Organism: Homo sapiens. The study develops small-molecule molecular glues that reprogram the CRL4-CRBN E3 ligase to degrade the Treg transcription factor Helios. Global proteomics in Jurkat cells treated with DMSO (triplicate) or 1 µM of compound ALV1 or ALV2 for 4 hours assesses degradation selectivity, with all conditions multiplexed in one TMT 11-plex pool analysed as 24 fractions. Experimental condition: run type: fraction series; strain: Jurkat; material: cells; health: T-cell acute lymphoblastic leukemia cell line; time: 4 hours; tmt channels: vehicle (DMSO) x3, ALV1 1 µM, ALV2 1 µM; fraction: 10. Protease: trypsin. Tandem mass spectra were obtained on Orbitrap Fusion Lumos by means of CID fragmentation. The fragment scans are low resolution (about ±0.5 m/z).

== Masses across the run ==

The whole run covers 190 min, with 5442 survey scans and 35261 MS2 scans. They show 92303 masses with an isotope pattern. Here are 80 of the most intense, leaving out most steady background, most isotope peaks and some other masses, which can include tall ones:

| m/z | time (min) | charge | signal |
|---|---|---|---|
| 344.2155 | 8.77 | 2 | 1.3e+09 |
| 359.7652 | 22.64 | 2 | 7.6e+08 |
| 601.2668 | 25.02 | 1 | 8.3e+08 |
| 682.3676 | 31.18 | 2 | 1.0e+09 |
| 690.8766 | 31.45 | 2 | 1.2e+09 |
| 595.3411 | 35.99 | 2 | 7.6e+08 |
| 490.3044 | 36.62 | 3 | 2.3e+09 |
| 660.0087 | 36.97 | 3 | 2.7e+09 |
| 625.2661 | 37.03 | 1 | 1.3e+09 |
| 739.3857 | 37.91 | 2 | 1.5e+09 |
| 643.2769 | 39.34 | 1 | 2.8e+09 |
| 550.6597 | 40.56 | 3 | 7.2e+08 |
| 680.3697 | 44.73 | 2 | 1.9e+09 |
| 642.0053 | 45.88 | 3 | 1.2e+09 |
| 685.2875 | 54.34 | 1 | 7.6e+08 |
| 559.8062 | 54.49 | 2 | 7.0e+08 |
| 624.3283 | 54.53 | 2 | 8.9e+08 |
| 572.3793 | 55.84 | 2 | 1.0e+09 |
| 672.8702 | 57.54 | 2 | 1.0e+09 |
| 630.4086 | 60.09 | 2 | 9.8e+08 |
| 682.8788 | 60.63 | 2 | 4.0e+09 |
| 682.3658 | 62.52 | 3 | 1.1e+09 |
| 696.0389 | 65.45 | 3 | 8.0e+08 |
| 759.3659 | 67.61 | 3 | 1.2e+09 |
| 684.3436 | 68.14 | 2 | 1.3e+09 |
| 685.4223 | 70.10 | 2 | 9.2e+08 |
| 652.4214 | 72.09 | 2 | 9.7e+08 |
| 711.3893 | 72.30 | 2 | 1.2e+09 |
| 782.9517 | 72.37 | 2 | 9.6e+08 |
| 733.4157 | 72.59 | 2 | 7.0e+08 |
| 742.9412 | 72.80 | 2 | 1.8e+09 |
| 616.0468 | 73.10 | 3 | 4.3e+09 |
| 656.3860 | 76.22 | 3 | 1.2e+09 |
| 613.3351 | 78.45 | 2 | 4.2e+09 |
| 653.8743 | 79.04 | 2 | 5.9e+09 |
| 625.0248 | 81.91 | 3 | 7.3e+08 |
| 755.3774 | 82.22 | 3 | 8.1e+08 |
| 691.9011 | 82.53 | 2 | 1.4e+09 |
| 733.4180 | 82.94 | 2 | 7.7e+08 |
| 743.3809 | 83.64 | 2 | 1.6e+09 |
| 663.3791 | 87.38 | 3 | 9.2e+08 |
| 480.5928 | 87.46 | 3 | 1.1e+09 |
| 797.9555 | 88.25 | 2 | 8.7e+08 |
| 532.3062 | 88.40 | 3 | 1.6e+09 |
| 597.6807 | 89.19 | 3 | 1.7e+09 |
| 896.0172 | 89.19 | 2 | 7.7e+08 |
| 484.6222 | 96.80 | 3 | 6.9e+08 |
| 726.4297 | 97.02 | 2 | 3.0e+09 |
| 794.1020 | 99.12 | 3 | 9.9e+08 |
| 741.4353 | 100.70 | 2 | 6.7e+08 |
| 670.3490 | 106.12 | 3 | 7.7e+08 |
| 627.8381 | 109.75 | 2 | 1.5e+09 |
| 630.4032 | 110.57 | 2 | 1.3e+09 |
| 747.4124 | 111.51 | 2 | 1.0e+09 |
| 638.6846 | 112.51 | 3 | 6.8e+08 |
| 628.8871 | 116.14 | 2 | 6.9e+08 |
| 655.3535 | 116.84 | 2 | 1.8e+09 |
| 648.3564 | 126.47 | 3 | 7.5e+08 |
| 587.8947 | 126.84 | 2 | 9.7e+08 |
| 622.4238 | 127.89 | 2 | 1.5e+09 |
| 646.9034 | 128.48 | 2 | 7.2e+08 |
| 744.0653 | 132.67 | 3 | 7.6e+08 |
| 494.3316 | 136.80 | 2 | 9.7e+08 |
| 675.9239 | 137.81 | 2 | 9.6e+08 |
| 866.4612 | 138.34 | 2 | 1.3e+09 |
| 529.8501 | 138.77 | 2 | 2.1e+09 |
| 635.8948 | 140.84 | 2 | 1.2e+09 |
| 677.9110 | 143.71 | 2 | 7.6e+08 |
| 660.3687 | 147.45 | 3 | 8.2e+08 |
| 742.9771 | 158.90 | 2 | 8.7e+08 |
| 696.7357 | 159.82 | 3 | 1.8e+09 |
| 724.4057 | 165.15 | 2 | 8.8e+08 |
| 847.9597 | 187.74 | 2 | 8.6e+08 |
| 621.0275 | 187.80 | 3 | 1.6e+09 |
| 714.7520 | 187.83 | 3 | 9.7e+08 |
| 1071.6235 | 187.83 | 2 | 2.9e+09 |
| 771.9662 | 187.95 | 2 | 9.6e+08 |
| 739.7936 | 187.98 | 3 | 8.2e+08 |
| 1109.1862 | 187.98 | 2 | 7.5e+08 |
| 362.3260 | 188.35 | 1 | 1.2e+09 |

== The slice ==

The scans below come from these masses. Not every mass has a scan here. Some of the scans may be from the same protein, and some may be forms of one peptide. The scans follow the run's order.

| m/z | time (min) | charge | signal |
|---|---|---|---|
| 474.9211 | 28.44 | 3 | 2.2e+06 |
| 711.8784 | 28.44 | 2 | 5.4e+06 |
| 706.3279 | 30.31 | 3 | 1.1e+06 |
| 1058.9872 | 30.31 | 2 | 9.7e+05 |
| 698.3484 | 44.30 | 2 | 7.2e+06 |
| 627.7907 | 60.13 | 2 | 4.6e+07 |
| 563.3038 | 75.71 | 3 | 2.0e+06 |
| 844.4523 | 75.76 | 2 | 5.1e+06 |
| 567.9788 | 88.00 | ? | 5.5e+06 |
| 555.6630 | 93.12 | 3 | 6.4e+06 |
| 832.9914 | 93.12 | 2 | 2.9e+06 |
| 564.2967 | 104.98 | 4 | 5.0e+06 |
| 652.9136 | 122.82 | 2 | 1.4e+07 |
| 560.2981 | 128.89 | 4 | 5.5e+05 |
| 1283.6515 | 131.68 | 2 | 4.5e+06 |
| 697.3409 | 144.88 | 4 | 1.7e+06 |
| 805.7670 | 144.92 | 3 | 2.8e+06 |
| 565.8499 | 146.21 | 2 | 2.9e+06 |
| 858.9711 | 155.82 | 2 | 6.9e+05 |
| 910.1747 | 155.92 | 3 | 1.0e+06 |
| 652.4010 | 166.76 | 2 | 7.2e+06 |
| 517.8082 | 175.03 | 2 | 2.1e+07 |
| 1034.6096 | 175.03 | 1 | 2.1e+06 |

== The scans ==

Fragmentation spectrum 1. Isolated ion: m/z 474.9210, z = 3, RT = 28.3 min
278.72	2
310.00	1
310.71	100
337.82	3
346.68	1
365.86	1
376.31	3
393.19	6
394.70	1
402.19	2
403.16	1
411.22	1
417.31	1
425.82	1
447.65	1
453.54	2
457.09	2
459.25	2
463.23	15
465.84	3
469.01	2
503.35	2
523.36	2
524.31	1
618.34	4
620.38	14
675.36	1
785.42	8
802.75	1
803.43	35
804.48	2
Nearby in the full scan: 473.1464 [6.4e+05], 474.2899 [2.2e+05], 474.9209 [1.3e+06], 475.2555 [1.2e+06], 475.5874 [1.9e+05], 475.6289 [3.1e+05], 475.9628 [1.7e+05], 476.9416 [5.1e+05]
Best hit: [TMT6plex]-C[Carbamidomethyl]LDGQPM[Oxidation]K[TMT6plex]
ID confidence: 0.99
Fragment annotation:
y3++	310.71
b5	803.43
y3	620.38
b5-H2O	785.42
b5-H2O++	393.19
b3	618.34
y1	376.31
b2	503.35
b5 M+1	804.48
y2	523.36
b5++	402.19
b4	675.36

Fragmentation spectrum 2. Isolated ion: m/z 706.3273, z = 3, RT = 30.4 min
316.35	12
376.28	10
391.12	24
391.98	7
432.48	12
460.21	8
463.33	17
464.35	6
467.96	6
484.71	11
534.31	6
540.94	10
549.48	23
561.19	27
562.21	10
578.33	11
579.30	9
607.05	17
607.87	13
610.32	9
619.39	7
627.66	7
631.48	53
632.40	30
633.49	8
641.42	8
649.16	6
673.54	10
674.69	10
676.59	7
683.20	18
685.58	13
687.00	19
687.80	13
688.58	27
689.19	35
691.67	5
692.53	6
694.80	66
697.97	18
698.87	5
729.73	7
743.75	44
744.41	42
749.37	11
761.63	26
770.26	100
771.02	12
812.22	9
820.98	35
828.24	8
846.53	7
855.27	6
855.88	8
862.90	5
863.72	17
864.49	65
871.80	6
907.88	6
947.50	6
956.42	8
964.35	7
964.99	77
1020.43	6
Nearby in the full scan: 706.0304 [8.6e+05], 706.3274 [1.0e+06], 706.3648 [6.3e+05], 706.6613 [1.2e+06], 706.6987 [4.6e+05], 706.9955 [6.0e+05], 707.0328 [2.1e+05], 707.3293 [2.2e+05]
Best hit: [Acetyl]-M[Oxidation]NSSTPSTGVYANGNDSK[TMT6plex]
ID confidence: 0.99
Fragment annotation:
y13++ or b15++	770.26
b3	391.12
y8++	549.48
y6 or y15++	863.72
y2	463.33
y6++	432.48
y3	578.33
y5	749.37
y1	376.28
b4-H2O	460.21
b3 M+1	391.98
y7++	467.96
b10	1020.43
y2 M+1	464.35
y4	692.53

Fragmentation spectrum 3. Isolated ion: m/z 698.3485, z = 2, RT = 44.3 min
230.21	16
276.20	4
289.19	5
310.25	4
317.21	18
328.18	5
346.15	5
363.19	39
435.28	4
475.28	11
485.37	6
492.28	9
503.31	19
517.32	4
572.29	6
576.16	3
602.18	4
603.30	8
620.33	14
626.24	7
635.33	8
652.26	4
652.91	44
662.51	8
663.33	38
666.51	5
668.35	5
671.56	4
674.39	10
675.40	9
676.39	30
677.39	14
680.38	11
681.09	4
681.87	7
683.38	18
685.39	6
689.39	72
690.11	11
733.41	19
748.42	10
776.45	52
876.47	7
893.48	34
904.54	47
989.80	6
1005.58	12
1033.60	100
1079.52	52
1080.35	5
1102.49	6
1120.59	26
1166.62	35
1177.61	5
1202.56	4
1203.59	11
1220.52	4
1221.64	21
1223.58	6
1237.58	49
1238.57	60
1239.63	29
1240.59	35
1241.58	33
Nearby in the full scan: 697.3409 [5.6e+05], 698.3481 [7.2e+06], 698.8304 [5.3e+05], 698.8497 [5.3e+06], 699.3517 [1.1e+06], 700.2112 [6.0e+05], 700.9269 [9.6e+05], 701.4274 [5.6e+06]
Best hit: [TMT6plex]-SWC[Carbamidomethyl]IQESTR
ID confidence: 0.99
Fragment annotation:
b6	1033.60
precursor-H2O++	689.39
y8	1079.52
b4	776.45
b5	904.54
y3	363.19
b3	663.33
y7	893.48
b7	1120.59
b8	1221.64
y6	733.41
b2	503.31
b1	317.21
y5	620.33
b8-H2O	1203.59
a2	475.28
a4	748.42
y4	492.28
y5-NH3	603.30
a3	635.33
b7-H2O	1102.49
b2-H2O	485.37
y3-NH3	346.15
y8 M+1	1080.35
a1	289.19
y2	276.20

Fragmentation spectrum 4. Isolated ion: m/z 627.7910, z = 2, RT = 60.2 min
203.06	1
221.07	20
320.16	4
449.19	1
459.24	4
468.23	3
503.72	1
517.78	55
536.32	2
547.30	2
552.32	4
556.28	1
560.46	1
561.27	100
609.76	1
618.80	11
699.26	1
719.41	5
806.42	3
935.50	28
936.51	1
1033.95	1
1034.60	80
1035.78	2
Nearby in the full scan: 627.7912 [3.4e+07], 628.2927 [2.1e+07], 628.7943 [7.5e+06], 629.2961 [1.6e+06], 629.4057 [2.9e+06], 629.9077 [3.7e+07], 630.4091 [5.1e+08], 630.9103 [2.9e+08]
Best hit: [TMT6plex]-YYYSEVSD
ID confidence: 0.99
Fragment annotation:
b6	1034.60
b5	935.50
y2	221.07
precursor-H2O++	618.80
b3	719.41
y3	320.16
b4	806.42
y5	536.32
b6 M+1	1035.78
y2-H2O	203.06
b5 M+1	936.51
b2	556.28

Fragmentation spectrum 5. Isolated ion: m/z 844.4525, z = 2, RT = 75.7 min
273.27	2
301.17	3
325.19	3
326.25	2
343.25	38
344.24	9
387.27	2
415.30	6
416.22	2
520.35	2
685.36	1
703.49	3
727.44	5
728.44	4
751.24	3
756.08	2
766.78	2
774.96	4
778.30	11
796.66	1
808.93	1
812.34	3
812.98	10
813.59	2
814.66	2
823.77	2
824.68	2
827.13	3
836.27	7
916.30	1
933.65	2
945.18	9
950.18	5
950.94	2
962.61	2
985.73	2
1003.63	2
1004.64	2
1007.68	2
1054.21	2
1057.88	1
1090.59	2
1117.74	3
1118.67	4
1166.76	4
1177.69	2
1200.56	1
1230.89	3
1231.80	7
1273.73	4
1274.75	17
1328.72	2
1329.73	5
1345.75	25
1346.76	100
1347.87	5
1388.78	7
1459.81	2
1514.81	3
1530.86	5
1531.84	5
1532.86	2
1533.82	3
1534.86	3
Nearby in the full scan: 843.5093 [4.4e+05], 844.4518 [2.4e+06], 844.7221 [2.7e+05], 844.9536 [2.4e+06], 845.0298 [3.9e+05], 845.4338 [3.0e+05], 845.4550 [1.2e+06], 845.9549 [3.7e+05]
Best hit: [TMT6plex]-ANPSQIYNIDPAR
ID confidence: 0.99
Fragment annotation:
y3	343.25
b10	1345.75
b2	415.30
b5	727.44
y11	1273.73
b8	1117.74
b9	1230.89
y3-H2O	325.19
b1	301.17
b10-NH3	1328.72
b2 M+1	416.22
b7	1003.63
a2	387.27
a1	273.27

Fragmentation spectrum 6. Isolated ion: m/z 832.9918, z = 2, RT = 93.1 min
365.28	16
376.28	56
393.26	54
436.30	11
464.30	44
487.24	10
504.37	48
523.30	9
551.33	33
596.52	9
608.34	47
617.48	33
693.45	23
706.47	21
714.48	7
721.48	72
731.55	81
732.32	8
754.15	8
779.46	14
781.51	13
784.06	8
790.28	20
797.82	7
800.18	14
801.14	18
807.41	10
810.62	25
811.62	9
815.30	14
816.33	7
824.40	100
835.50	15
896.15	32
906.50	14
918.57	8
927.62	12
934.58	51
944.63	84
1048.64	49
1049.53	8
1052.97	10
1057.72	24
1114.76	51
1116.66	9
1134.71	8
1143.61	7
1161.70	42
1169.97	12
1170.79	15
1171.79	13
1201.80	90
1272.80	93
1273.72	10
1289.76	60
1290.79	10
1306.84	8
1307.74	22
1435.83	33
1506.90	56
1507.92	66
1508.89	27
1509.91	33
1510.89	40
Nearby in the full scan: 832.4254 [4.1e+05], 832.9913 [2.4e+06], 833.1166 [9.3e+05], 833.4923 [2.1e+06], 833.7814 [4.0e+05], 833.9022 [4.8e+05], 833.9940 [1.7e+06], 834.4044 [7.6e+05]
Best hit: [TMT6plex]-YASGINVNLQK[TMT6plex]
ID confidence: 0.99
Fragment annotation:
precursor-H2O++	824.40
y10	1272.80
y9	1201.80
y6	944.63
y4	731.55
b5	721.48
b10	1289.76
y1	376.28
b1	393.26
y8	1114.76
b7	934.58
b8	1048.64
y2	504.37
b4	608.34
b2	464.30
b9	1161.70
b3	551.33
y3	617.48
y7	1057.72
a5	693.45
a1	365.28
b6	835.50
y6-NH3	927.62
a2	436.30
b10 M+1	1290.79
y10 M+1	1273.72
a3	523.30
b8 M+1	1049.53
b9-H2O	1143.61
y4-NH3	714.48

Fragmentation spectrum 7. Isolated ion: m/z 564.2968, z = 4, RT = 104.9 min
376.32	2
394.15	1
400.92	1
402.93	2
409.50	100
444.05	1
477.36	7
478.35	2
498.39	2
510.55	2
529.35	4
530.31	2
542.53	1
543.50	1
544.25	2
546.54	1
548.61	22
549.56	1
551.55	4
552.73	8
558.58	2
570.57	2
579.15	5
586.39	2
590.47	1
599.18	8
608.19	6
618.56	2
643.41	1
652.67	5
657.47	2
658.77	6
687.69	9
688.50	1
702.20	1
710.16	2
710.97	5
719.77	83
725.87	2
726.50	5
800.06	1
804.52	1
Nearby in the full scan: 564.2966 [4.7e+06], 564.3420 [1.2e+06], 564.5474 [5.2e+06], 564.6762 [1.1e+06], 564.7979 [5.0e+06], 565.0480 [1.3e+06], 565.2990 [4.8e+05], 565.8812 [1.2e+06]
Best hit: [TMT6plex]-IADQM[Oxidation]FFHSDYRPLIR
ID confidence: 0.99
Fragment annotation:
y6++	409.50
b10++	719.77
y9++	579.15
b3	529.35
b8++	618.56
y4	498.39
b3 M+1	530.31

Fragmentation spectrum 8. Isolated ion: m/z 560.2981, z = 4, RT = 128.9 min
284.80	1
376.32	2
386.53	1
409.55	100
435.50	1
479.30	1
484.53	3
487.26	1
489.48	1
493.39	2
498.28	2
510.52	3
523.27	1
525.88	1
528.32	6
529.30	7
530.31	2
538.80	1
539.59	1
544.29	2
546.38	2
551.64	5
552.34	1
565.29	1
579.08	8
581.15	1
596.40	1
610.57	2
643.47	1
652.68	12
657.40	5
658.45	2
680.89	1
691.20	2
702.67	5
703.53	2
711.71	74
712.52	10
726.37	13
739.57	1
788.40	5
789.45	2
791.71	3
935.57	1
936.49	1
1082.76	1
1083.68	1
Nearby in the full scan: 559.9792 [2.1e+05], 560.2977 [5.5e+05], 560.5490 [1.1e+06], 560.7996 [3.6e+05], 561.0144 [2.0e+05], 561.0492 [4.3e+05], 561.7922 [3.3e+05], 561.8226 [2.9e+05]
Against scan 7, this peptide measures about 15.99 Da lighter. The peaks in common include that scan's b3, y4, y6++ and y9++. Shifted by that mass, divided by the ion's charge: that scan's b10++ to 711.71.
Best hit: [TMT6plex]-IADQMFFHSDYRPLIR
ID confidence: 0.99
Fragment annotation:
y6++	409.55
b10++	711.71
y11++	726.37
y10++	652.68
y9++	579.08
b3	529.30
b4	657.40
b5	788.40
y8++	510.52
y12++	791.71
y11+++	484.53
b3 M+1	530.31
b5 M+1	789.45
b4 M+1	658.45
y4	498.28

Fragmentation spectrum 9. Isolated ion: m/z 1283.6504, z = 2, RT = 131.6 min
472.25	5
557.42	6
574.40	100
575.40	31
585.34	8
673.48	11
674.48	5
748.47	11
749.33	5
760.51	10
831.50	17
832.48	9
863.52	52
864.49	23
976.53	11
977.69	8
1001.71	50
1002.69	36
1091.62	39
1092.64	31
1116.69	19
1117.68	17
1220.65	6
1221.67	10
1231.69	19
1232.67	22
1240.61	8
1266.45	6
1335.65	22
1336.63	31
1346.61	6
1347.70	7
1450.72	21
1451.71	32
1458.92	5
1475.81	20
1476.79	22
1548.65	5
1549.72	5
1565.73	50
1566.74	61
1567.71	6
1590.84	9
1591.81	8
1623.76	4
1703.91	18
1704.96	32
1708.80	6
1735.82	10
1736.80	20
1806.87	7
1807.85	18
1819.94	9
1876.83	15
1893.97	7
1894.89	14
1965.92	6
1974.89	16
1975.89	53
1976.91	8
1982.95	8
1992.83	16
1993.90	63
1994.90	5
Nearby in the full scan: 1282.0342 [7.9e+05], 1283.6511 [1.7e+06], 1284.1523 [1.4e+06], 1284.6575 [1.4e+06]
Best hit: [TMT6plex]-QNLYDLDEDDDGIASVPTK[TMT6plex]
ID confidence: 0.99
Fragment annotation:
y3	574.40
b5	863.52
b11	1565.73
y8	1001.71
b7	1091.62
y8 M+1	1002.69
y3 M+1	575.40
b7 M+1	1092.64
b5 M+1	864.49
b9	1335.65
y12 M+1	1476.79
b10	1450.72
y12	1475.81
y9	1116.69
y10	1231.69
y14	1703.91
y6	831.50
y9 M+1	1117.68
b16-H2O	1974.89
b16	1992.83
b15-NH3	1876.83
y4	673.48
b4	748.47
b6	976.53
b13	1735.82
y5	760.51
y6 M+1	832.48
y13	1590.84
y13 M+1	1591.81
b3	585.34
b6 M+1	977.69
b14	1806.87
b15	1893.97
b8	1220.65
y11	1346.61
b11-NH3	1548.65
y4 M+1	674.48
b2	472.25
b11-NH3 M+1	1549.72
b4 M+1	749.33

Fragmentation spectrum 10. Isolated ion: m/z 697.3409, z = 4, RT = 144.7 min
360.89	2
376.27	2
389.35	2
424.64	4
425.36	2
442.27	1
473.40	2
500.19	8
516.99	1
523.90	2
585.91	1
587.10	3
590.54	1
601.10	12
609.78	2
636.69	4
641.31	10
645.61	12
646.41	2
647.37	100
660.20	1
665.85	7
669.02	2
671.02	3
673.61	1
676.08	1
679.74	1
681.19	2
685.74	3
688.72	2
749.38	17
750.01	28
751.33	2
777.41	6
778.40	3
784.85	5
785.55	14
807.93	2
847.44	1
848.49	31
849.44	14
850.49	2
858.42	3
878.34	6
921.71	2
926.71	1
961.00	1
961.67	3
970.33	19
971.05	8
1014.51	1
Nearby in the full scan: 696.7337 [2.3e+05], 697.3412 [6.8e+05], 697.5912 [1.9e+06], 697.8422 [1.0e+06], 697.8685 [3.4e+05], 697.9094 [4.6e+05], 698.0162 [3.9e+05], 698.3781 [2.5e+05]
Best hit: [TMT6plex]-GFGDGGGAPSWAPEDAWMGTHPK[TMT6plex]
ID confidence: 0.90
Fragment annotation:
y15+++	647.37
b8	848.49
y15++	970.33
b8 M+1	849.44
b12++	645.61
b11-H2O++	601.10
y15-H2O+++ or y15-NH3+++	641.31
y11+++	500.19
b7	777.41
y12++	784.85
b7 M+1	778.40
y1	376.27

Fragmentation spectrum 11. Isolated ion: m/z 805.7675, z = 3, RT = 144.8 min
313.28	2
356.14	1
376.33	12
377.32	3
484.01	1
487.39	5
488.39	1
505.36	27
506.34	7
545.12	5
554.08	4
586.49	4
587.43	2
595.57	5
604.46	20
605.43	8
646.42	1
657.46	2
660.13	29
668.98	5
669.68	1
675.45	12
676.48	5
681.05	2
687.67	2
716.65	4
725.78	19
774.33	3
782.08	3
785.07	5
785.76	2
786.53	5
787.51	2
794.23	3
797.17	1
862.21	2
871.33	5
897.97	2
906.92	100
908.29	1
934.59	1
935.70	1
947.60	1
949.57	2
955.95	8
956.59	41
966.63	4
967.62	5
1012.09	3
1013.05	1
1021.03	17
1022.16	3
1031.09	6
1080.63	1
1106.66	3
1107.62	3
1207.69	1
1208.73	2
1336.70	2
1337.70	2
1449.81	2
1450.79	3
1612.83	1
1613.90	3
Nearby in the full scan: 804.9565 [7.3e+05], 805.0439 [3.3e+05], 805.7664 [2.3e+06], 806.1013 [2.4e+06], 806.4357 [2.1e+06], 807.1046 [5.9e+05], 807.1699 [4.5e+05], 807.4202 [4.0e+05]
Best hit: [TMT6plex]-TLTTQC[Carbamidomethyl]TATELYQAVEK[TMT6plex]
ID confidence: 0.99
Fragment annotation:
b14++	906.92
b10-H2O++	660.13
y2	505.36
y3	604.46
b11++	725.78
y4	675.45
y1	376.33
b15++	955.95
y3 M+1	605.43
y2 M+1	506.34
y4 M+1	676.48
y5-NH3	786.53
b10++	668.98
y2-H2O	487.39
y6	966.63
y3-H2O	586.49
b11-H2O++	716.65
b8++	554.08
b8	1106.66
y1 M+1	377.32
y5-NH3 M+1	787.51
y8	1208.73
b11	1449.81
b10	1336.70
y3-H2O M+1	587.43
y2-H2O M+1	488.39
b12	1612.83
b9	1207.69
b4	646.42

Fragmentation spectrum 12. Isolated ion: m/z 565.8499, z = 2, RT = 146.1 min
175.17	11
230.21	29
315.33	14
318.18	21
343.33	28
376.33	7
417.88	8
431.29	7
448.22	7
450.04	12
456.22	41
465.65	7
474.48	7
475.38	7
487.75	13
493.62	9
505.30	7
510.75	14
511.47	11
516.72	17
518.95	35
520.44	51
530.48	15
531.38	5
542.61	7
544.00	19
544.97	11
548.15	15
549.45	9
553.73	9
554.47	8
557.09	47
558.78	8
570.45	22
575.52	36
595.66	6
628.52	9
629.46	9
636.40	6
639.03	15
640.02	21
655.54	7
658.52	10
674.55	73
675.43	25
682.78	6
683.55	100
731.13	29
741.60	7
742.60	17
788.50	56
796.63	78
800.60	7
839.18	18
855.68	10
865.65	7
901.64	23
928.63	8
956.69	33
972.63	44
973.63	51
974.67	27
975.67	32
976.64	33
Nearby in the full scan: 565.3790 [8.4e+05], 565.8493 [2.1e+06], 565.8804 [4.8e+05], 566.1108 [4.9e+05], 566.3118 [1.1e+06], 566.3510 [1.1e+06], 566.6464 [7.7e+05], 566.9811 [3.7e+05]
Best hit: [TMT6plex]-LLNLLC[Carbamidomethyl]R
ID confidence: 0.98
Fragment annotation:
b4	683.55
b5	796.63
y6	788.50
precursor-H2O++	557.09
b6	956.69
b1	343.33
y5	675.43
b3	570.45
y2-NH3	318.18
a1	315.33
y1	175.17
a6	928.63
a4	655.54
y3	448.22
y3-NH3	431.29

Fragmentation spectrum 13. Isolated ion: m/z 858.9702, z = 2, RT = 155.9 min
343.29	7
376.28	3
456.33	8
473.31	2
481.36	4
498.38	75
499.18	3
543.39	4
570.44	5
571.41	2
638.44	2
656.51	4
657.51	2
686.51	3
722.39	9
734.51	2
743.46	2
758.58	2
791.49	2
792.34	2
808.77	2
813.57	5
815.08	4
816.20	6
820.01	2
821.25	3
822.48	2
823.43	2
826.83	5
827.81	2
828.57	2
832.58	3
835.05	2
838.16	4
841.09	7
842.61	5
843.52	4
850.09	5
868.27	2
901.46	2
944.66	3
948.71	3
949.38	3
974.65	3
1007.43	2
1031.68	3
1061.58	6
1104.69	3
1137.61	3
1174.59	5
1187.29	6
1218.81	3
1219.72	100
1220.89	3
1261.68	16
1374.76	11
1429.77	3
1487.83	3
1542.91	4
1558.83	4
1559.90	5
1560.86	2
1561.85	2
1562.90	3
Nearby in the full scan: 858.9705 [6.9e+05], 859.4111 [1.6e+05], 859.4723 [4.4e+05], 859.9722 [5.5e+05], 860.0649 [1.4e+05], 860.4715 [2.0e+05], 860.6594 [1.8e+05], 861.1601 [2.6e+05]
Best hit: [TMT6plex]-LISLC[Carbamidomethyl]QC[Carbamidomethyl]DPILR
ID confidence: 0.99
Fragment annotation:
b8	1219.72
y4	498.38
y10	1261.68
y11	1374.76
b2	456.33
b1	343.29
y8	1061.58
precursor-H2O++	850.09
y9	1174.59
b3	543.39
b11	1542.91
b4	656.51
y4-NH3	481.36
b6	944.66
b8 M+1	1220.89
b7	1104.69
b10	1429.77
b4 M+1	657.51
y7	901.46
b4-H2O	638.44

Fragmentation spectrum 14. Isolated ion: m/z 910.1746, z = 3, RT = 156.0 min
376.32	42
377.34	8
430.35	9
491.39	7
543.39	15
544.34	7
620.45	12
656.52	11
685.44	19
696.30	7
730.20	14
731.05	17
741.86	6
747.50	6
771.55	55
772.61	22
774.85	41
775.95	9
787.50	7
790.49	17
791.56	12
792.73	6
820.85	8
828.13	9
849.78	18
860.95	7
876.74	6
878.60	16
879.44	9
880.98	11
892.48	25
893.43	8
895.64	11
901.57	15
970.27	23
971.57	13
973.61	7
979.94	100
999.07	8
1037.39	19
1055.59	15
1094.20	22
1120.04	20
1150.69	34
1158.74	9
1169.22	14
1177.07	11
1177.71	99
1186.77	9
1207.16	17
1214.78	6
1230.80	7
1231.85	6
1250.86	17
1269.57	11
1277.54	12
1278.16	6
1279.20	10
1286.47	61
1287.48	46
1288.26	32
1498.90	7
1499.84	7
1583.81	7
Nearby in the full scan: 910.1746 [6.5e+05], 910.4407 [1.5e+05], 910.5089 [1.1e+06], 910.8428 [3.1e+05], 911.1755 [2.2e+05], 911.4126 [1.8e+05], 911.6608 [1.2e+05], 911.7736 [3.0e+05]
Best hit: [TMT6plex]-SILLDMATRPAGQNLQGIEDK[TMT6plex]
ID confidence: 0.99
Fragment annotation:
y16++	979.94
b5	771.55
y1	376.32
b16++	970.27
b5 M+1	772.61
b19++	1120.04
y17++	1037.39
b14++	849.78
y5	790.49
y14++	878.60
b18++	1055.59
b3	543.39
y6-NH3	901.57
y3	620.45
b20++	1177.07
b4	656.52
y13++	828.13
b2	430.35
y1 M+1	377.34
b7	973.61
b13	1583.81
y12	1498.90
y2	491.39
y12 M+1	1499.84
b9	1230.80
b9 M+1	1231.85

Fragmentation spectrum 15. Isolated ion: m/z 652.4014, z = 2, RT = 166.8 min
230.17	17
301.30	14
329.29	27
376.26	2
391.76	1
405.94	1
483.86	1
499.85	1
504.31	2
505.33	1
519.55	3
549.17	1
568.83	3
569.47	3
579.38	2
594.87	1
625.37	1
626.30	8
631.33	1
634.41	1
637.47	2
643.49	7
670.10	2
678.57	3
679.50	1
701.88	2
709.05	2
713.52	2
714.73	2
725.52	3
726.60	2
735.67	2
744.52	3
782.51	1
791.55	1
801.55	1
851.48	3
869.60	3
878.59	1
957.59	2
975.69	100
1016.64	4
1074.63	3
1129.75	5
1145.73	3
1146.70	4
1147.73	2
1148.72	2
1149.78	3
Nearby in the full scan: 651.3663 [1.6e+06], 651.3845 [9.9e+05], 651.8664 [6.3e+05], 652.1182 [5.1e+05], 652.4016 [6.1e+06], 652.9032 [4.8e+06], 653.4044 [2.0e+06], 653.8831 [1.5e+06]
Best hit: [TMT6plex]-VPSLVGSFIR
ID confidence: 0.99
Fragment annotation:
y9	975.69
b1	329.29
a1	301.30
precursor-H2O++	643.49
b9	1129.75
b8	1016.64
b5	725.52
y6	678.57
b7-H2O	851.48
b7	869.60
y5	579.38
b6	782.51
y6 M+1	679.50

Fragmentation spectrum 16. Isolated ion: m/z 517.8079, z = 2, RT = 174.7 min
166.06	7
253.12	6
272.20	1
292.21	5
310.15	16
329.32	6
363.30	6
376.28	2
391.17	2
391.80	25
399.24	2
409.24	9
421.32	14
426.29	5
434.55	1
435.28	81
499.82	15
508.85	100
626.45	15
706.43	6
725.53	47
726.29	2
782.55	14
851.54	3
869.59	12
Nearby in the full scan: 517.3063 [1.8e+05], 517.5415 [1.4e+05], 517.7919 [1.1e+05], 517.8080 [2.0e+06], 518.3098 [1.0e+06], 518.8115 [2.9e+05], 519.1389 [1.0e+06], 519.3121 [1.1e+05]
Relative to scan 15, the neutral mass is about 269.19 Da lighter. Shared peaks include that scan's b1, b5, b6 and b7. Shifted by that mass: scan 15's y5 to 310.15 (y3 here), y6 to 409.24 (y4 here), y9 to 706.43 (y7 here).
Best hit: [TMT6plex]-VPSLVGSF
ID confidence: 0.99
Fragment annotation:
precursor-H2O++	508.85
b5	725.53
y3	310.15
b4	626.45
b6	782.55
b7	869.59
y4	409.24
y1	166.06
y7	706.43
b1	329.32
y2	253.12
b2	426.29
y3-H2O	292.21
b7-H2O	851.54

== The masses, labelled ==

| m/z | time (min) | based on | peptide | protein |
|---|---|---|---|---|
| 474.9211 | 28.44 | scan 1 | [TMT6plex]-C[Carbamidomethyl]LDGQPM[Oxidation]K[TMT6plex] | POLDIP3 |
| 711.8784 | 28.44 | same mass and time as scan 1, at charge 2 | [TMT6plex]-C[Carbamidomethyl]LDGQPM[Oxidation]K[TMT6plex] | POLDIP3 |
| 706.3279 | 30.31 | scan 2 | [Acetyl]-M[Oxidation]NSSTPSTGVYANGNDSK[TMT6plex] | PTBP3 (or a close relative) |
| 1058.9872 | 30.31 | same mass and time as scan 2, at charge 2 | [Acetyl]-M[Oxidation]NSSTPSTGVYANGNDSK[TMT6plex] | PTBP3 (or a close relative) |
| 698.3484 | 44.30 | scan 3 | [TMT6plex]-SWC[Carbamidomethyl]IQESTR | TMEM131L |
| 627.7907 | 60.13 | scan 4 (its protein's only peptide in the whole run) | [TMT6plex]-YYYSEVSD | MIF4GD (rests on one peptide) |
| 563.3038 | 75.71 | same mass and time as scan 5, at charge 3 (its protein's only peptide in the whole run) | [TMT6plex]-ANPSQIYNIDPAR | SARS2 (rests on one peptide) |
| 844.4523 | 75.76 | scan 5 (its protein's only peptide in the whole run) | [TMT6plex]-ANPSQIYNIDPAR | SARS2 (rests on one peptide) |
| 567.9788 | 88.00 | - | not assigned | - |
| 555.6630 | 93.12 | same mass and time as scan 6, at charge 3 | [TMT6plex]-YASGINVNLQK[TMT6plex] | TMEM131L |
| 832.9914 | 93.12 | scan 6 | [TMT6plex]-YASGINVNLQK[TMT6plex] | TMEM131L |
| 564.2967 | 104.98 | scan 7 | [TMT6plex]-IADQM[Oxidation]FFHSDYRPLIR | PHIP |
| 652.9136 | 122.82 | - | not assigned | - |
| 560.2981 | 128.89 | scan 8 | [TMT6plex]-IADQMFFHSDYRPLIR | PHIP |
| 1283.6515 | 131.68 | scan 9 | [TMT6plex]-QNLYDLDEDDDGIASVPTK[TMT6plex] | POLDIP3 |
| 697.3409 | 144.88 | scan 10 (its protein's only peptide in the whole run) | [TMT6plex]-GFGDGGGAPSWAPEDAWMGTHPK[TMT6plex] | TSEN15 (rests on one peptide) |
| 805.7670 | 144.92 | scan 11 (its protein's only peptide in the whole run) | [TMT6plex]-TLTTQC[Carbamidomethyl]TATELYQAVEK[TMT6plex] | AFF2 (rests on one peptide) |
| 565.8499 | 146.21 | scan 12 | [TMT6plex]-LLNLLC[Carbamidomethyl]R | AAR2 |
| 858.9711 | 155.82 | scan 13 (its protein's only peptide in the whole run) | [TMT6plex]-LISLC[Carbamidomethyl]QC[Carbamidomethyl]DPILR | RFX2 (rests on one peptide) |
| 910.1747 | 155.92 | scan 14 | [TMT6plex]-SILLDMATRPAGQNLQGIEDK[TMT6plex] | PHIP |
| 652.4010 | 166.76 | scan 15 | [TMT6plex]-VPSLVGSFIR | GSTO1 |
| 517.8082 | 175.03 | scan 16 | [TMT6plex]-VPSLVGSF | GSTO1 |
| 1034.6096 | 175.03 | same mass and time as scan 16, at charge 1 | [TMT6plex]-VPSLVGSF | GSTO1 |

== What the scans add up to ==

- Scans 1 and 9: 2 peptides of Polymerase delta-interacting protein 3 (POLDIP3, Q9BY77). These scans cover residues 179-197 and 338-345 of its 421 residues.
- Scans 3 and 6: 2 peptides of Transmembrane protein 131-like (TMEM131L, A2VDJ0). These scans cover residues 1034-1044 and 1257-1265 of its 1609 residues.
- Scans 7, 8 and 14: 2 peptides of PH-interacting protein (PHIP, Q8WWQ0). These scans cover residues 401-421 and 552-567 of its 1821 residues.
- Scans 15 and 16: 2 peptides of Glutathione S-transferase omega-1 (GSTO1, P78417). These scans cover residues 123-132 of its 241 residues.